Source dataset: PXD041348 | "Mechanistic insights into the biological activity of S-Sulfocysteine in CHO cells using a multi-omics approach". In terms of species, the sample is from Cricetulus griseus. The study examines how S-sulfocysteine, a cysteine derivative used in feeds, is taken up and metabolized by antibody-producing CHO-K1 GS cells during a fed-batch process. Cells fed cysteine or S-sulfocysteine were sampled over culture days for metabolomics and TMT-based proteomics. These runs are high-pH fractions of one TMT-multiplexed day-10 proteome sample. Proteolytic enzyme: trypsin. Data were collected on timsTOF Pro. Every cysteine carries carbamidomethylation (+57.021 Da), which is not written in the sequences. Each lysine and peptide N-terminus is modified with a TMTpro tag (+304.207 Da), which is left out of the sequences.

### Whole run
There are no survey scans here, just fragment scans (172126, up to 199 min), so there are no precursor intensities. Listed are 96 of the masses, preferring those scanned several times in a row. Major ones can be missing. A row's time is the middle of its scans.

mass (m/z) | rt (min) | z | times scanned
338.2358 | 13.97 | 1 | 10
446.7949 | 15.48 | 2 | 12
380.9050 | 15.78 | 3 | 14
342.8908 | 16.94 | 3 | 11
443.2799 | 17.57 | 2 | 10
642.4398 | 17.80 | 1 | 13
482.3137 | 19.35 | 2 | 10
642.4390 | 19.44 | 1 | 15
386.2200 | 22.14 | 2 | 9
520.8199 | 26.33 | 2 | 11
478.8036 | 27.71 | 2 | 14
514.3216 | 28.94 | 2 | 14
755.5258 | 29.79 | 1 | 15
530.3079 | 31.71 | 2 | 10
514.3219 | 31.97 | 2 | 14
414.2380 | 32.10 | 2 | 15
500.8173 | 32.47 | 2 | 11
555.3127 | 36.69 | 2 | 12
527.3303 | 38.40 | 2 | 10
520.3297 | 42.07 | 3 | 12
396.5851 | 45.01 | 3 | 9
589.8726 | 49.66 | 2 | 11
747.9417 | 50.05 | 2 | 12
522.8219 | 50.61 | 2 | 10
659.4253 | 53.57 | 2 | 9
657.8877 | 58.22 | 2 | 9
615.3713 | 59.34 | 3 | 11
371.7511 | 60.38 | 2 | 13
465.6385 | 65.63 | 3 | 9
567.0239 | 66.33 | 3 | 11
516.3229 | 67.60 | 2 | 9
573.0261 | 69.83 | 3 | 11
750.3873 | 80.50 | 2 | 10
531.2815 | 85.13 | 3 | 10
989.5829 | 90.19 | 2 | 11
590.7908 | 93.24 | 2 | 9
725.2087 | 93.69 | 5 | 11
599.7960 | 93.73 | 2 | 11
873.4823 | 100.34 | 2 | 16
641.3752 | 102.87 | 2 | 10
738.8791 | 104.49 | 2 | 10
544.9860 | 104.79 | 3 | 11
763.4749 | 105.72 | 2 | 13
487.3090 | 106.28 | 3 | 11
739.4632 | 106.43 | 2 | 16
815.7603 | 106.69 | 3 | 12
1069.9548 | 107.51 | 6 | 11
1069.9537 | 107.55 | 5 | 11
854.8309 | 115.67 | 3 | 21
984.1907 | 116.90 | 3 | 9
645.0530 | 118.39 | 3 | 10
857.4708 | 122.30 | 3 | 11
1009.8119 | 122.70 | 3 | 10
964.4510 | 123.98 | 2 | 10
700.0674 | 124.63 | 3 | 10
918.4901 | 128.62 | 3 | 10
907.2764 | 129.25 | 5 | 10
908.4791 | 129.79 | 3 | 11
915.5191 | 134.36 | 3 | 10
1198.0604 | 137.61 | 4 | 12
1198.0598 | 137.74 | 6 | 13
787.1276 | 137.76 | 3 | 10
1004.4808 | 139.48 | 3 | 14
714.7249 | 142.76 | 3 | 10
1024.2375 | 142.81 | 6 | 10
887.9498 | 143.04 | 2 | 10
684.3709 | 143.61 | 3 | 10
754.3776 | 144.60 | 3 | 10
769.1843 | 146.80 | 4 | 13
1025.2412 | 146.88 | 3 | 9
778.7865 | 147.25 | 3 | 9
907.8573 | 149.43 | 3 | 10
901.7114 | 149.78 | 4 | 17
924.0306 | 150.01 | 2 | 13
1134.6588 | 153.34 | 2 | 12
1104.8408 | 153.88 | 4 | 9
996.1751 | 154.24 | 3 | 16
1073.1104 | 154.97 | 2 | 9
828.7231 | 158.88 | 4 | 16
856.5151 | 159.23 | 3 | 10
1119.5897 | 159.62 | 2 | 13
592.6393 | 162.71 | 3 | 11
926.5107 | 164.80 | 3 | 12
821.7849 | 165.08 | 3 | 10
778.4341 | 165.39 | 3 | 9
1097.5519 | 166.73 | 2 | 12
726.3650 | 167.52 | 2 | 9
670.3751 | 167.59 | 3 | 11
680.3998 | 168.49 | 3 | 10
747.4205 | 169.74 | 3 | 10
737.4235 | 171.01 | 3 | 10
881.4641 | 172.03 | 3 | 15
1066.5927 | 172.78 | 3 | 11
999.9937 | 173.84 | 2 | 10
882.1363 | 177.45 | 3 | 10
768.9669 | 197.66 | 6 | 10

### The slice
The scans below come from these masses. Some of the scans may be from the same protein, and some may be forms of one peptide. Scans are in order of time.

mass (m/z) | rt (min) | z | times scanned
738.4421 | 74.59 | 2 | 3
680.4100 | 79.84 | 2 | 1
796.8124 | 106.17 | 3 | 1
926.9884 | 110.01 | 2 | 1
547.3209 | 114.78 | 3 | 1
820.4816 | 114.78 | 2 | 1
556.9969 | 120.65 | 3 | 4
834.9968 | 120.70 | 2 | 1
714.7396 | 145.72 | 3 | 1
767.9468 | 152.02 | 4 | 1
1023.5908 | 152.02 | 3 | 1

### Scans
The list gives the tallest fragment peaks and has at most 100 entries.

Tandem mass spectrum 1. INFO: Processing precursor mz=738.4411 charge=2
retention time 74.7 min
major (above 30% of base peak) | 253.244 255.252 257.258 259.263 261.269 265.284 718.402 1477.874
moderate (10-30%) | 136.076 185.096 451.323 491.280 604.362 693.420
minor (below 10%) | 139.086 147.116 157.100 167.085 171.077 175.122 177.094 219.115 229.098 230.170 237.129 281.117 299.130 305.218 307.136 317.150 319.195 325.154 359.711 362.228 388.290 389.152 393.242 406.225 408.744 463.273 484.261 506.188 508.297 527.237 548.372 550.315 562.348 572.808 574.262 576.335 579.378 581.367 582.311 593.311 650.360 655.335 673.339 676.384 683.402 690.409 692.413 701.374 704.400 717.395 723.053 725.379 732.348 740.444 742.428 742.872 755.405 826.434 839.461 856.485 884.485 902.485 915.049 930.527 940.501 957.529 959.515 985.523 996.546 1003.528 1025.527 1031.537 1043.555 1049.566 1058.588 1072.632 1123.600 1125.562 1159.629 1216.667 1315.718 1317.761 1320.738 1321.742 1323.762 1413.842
Peak labels: no ion series assigned
ID: not identified

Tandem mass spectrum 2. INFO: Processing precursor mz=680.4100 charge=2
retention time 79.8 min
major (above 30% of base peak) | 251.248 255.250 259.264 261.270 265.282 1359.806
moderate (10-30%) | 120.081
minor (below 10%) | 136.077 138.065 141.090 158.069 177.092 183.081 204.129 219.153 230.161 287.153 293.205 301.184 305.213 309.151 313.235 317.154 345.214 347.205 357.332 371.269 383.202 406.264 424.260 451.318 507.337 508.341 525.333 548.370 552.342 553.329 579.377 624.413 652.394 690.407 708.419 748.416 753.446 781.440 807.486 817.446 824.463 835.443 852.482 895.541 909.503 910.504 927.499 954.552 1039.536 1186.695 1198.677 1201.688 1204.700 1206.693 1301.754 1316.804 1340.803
Peak labels: y1 451.318; y2 508.341; y3 579.377; y4 708.419; y5 807.486; y6 954.552; b1 406.264; b2 553.329; b3 652.394; b4 781.440; b5 852.482; b6 909.503; y4-H2O 690.407; a2 525.333; a4 753.446; prec 1359.806; immonium F 120.081; cleaved tag 305.213
ID: TFVEAGK
Reliability: probable, 90%
Lower-ranked matches: none
Source protein: BRCA2 and CDKN1A-interacting protein (Bccip, G3IGN7)

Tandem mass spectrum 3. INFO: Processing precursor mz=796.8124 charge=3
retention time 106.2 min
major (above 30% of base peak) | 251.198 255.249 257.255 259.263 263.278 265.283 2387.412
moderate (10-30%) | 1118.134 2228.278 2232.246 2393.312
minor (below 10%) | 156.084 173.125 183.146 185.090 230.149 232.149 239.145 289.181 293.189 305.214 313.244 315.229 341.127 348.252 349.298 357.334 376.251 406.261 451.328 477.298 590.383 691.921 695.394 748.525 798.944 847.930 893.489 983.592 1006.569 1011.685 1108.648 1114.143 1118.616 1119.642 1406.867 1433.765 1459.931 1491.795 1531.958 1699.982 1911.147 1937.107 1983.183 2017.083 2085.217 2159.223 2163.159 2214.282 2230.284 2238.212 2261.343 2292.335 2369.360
Peak labels: y1 451.328; y3 1011.685; y6++ 691.921; y12 1983.183; b1 406.261; b2 477.298; b3 590.383; b6 893.489; b7 1006.569; b8 1119.642; cleaved tag 305.214
ID: TALTSDILEEQKK
Reliability: probable, 90%
Lower-ranked matches: none
Source protein: Ribosyldihydronicotinamide dehydrogenase [quinone] (Nqo2, G3IEG3)

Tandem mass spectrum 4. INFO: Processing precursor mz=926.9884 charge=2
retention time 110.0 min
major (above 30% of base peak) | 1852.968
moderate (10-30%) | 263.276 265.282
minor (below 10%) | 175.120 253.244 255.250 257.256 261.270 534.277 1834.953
Peak labels: y1 175.120; b2 534.277; prec 1852.968
ID: NDITGSLSNPEVFR
Reliability: possible, 60%
Lower-ranked matches: none
Source protein: Ribosyldihydronicotinamide dehydrogenase [quinone] (Nqo2, G3IEG3), if the peptide is right

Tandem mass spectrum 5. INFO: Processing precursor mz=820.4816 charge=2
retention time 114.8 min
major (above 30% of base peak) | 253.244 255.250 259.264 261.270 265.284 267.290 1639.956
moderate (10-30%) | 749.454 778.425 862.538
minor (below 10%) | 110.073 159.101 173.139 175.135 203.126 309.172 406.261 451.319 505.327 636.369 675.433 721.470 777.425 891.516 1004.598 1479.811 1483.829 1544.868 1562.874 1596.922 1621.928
Peak labels: y1 451.319; y4 778.425; y5 891.516; y6 1004.598; b1 406.261; b2 505.327; b3 636.369; b4 749.454; b5 862.538; prec 1639.956
ID: TVMLIPDDK
Reliability: confident, 99%
Lower-ranked matches: none
Source protein: BRCA2 and CDKN1A-interacting protein (Bccip, G3IGN7)

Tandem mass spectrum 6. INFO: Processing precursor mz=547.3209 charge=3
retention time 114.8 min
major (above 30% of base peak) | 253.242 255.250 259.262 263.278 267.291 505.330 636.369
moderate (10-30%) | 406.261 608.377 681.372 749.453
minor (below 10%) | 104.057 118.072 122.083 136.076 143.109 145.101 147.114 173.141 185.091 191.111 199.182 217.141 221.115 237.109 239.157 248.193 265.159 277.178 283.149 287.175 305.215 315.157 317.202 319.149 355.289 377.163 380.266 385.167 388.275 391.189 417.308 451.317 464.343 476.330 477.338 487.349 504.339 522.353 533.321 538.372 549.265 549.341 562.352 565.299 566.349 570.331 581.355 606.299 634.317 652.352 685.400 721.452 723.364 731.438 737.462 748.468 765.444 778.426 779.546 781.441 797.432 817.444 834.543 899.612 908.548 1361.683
Same neutral mass as scan 5, at another charge and at about the same time. Shared peaks include that scan's b1, b2, b3, b4, y1 and y4.
Peak labels: y1 451.317; y2 566.349; y3 681.372; y4 778.426; b1 406.261; b2 505.330; b3 636.369; b4 749.453; b4-H2O 731.438; a2 477.338; a3 608.377; cleaved tag 305.215
ID: TVMLIPDDK
Reliability: confident, 99%
Lower-ranked matches: none
Source protein: BRCA2 and CDKN1A-interacting protein (Bccip, G3IGN7)

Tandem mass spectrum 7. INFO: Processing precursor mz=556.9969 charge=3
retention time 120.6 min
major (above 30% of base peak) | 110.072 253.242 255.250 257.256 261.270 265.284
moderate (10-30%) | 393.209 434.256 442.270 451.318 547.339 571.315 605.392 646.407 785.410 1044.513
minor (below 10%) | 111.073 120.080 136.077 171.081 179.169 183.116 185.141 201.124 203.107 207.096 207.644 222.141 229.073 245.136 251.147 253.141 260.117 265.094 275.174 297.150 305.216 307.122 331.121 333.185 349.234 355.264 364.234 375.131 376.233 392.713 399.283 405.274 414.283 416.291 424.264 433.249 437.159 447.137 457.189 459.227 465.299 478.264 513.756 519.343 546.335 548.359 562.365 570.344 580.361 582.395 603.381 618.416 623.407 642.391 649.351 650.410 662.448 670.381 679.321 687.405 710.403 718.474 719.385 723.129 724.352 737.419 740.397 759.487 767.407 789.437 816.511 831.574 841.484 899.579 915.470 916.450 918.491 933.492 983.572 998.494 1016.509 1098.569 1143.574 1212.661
Peak labels: y1 451.318; y2 580.361; y3 740.397; b1 434.256; b2 547.339; b3 646.407; b4 759.487; b5 816.511; a2 519.343; a3 618.416; cleaved tag 305.216
ID: ELVLGLCEK
Reliability: probable, 90%
Lower-ranked matches: none
Source protein: BRCA2 and CDKN1A-interacting protein (Bccip, G3IGN7)
Probably mixed in: HEVDMQVLHLLGPK/4 at m/z 556.82, with b2 571.315; y3 605.392; b3 670.381; y4 718.474; b4 785.410; b5 916.450; b6 1044.513; b7 1143.574

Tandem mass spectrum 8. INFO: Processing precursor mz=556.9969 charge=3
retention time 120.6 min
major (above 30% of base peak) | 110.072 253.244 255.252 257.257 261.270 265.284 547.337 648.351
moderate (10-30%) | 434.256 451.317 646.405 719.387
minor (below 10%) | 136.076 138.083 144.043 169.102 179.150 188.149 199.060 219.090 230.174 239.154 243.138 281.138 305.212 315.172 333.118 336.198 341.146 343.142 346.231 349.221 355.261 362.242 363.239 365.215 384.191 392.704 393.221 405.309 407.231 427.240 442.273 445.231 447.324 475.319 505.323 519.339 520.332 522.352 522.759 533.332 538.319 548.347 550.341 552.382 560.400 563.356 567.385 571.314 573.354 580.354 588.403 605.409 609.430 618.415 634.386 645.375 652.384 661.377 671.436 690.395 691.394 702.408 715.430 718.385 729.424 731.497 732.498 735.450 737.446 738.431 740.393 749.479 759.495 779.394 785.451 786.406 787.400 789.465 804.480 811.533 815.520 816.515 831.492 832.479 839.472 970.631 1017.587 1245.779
The same precursor as scan 7 and at about the same time. Recurring here: that scan's b1, b2, b3, b4, b5, y1, y2 and y3.
Peak labels: y1 451.317; y2 580.354; y3 740.393; y4++ 427.240; b1 434.256; b2 547.337; b3 646.405; b4 759.495; b5 816.515; a2 519.339; a3 618.415; a4 731.497; cleaved tag 305.212
ID: ELVLGLCEK
Reliability: probable, 90%
Lower-ranked matches: none
Source protein: BRCA2 and CDKN1A-interacting protein (Bccip, G3IGN7)

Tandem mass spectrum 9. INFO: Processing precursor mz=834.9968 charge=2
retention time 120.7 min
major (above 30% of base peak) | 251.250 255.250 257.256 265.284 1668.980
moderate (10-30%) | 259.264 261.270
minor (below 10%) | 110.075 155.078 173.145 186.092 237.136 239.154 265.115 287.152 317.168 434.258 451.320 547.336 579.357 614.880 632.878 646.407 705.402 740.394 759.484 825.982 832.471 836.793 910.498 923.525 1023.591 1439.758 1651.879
Same neutral mass as scan 7, at another charge and at about the same time. Recurring here: scan 7's b1, b2, b3, b4, y1 and y3.
Peak labels: y1 451.320; y3 740.394; y5 910.498; y6 1023.591; b1 434.258; b2 547.336; b3 646.407; b4 759.484; prec-H2O++ 825.982; prec 1668.980
ID: ELVLGLCEK
Reliability: probable, 90%
Lower-ranked matches: none
Source protein: BRCA2 and CDKN1A-interacting protein (Bccip, G3IGN7)

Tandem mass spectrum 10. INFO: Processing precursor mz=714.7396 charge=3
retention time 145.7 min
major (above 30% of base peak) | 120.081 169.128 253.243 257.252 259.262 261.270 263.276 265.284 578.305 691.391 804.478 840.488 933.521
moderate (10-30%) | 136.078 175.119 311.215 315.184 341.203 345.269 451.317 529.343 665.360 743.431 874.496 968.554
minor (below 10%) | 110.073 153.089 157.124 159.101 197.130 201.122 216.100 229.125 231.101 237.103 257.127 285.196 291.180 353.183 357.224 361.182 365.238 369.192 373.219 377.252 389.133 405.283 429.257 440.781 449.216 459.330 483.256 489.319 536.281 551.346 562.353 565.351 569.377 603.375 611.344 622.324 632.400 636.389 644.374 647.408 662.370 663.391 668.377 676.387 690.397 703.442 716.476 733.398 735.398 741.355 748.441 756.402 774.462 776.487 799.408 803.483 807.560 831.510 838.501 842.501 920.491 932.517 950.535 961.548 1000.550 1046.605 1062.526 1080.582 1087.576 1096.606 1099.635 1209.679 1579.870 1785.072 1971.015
Peak labels: y1 175.119; y5 529.343; y6 644.374; y7 743.431; y8 840.488; y9 968.554; y10 1096.606; y11 1209.679; b3 578.305; b4 691.391; b5 804.478; b6 933.521; b7 1046.605; y9-H2O 950.535
ID: TGDLLEIQQPVDLGALR
Reliability: confident, 99%
Lower-ranked matches: none
Source protein: 5-oxoprolinase isoform X1 (Oplah, A0A9J7FH15)

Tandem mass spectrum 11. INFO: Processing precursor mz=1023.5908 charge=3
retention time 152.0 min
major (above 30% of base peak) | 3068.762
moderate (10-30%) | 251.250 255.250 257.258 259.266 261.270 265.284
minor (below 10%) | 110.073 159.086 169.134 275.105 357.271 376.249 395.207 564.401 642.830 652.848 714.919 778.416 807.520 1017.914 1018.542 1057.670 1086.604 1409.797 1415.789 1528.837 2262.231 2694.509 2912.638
Peak labels: y2 564.401; y5 807.520; y7 1057.670; b1 376.249; b8 1086.604; b12 1528.837; b18 2262.231; y10-H2O 1409.797; prec-NH3+++ 1017.914; immonium H 110.073
ID: APVNTGELTDLLIQQNHIGSVIK
Reliability: probable, 90%
Lower-ranked matches: none
Source protein: BRCA2 and CDKN1A-interacting protein (Bccip, G3IGN7)

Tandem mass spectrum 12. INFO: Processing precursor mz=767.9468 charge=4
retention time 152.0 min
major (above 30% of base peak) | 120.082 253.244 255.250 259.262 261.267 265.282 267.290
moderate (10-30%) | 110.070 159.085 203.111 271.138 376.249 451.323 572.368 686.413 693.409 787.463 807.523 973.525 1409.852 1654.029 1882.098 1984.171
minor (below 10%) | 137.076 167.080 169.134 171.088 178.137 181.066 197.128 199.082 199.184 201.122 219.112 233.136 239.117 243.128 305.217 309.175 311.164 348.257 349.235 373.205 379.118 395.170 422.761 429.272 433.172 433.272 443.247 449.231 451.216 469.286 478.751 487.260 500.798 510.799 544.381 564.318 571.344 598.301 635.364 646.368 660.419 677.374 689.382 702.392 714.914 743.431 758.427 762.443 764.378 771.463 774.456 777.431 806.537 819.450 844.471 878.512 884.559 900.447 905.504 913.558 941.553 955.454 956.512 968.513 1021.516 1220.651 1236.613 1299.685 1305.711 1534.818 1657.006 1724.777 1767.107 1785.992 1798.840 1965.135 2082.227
Peak labels: y1 451.323; y5 807.523; y13 1767.107; y14 1882.098; y14++ 941.553; b1 376.249; b3 572.368; b4 686.413; b5 787.463; b6 844.471; b7 973.525; y11-NH3++ 762.443; y15-H2O 1965.135; b7-NH3 956.512; a1 348.257; a3 544.381; immonium H 110.070
ID: APVNTGELTDLLIQQNHIGSVIK
Reliability: confident, 99%
Lower-ranked matches: none
Source protein: BRCA2 and CDKN1A-interacting protein (Bccip, G3IGN7)

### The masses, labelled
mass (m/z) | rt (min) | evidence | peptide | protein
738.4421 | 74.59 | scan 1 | not assigned | -
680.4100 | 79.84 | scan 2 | TFVEAGK | Bccip
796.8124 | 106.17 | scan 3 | TALTSDILEEQKK | Nqo2
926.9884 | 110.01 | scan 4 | NDITGSLSNPEVFR (uncertain) | Nqo2, if the peptide is right
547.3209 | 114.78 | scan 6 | TVMLIPDDK | Bccip
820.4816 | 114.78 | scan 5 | TVMLIPDDK | Bccip
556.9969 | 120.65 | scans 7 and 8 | ELVLGLCEK | Bccip
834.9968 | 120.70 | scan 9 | ELVLGLCEK | Bccip
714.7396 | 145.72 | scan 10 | TGDLLEIQQPVDLGALR | Oplah
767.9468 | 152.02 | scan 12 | APVNTGELTDLLIQQNHIGSVIK | Bccip
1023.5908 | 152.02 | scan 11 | APVNTGELTDLLIQQNHIGSVIK | Bccip

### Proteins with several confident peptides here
- Scans 2, 5, 6, 7, 8, 9, 11 and 12: 4 peptides of BRCA2 and CDKN1A-interacting protein (Bccip, G3IGN7). These scans cover residues 84-106, 146-154, 224-230 and 291-299 of its 313 residues.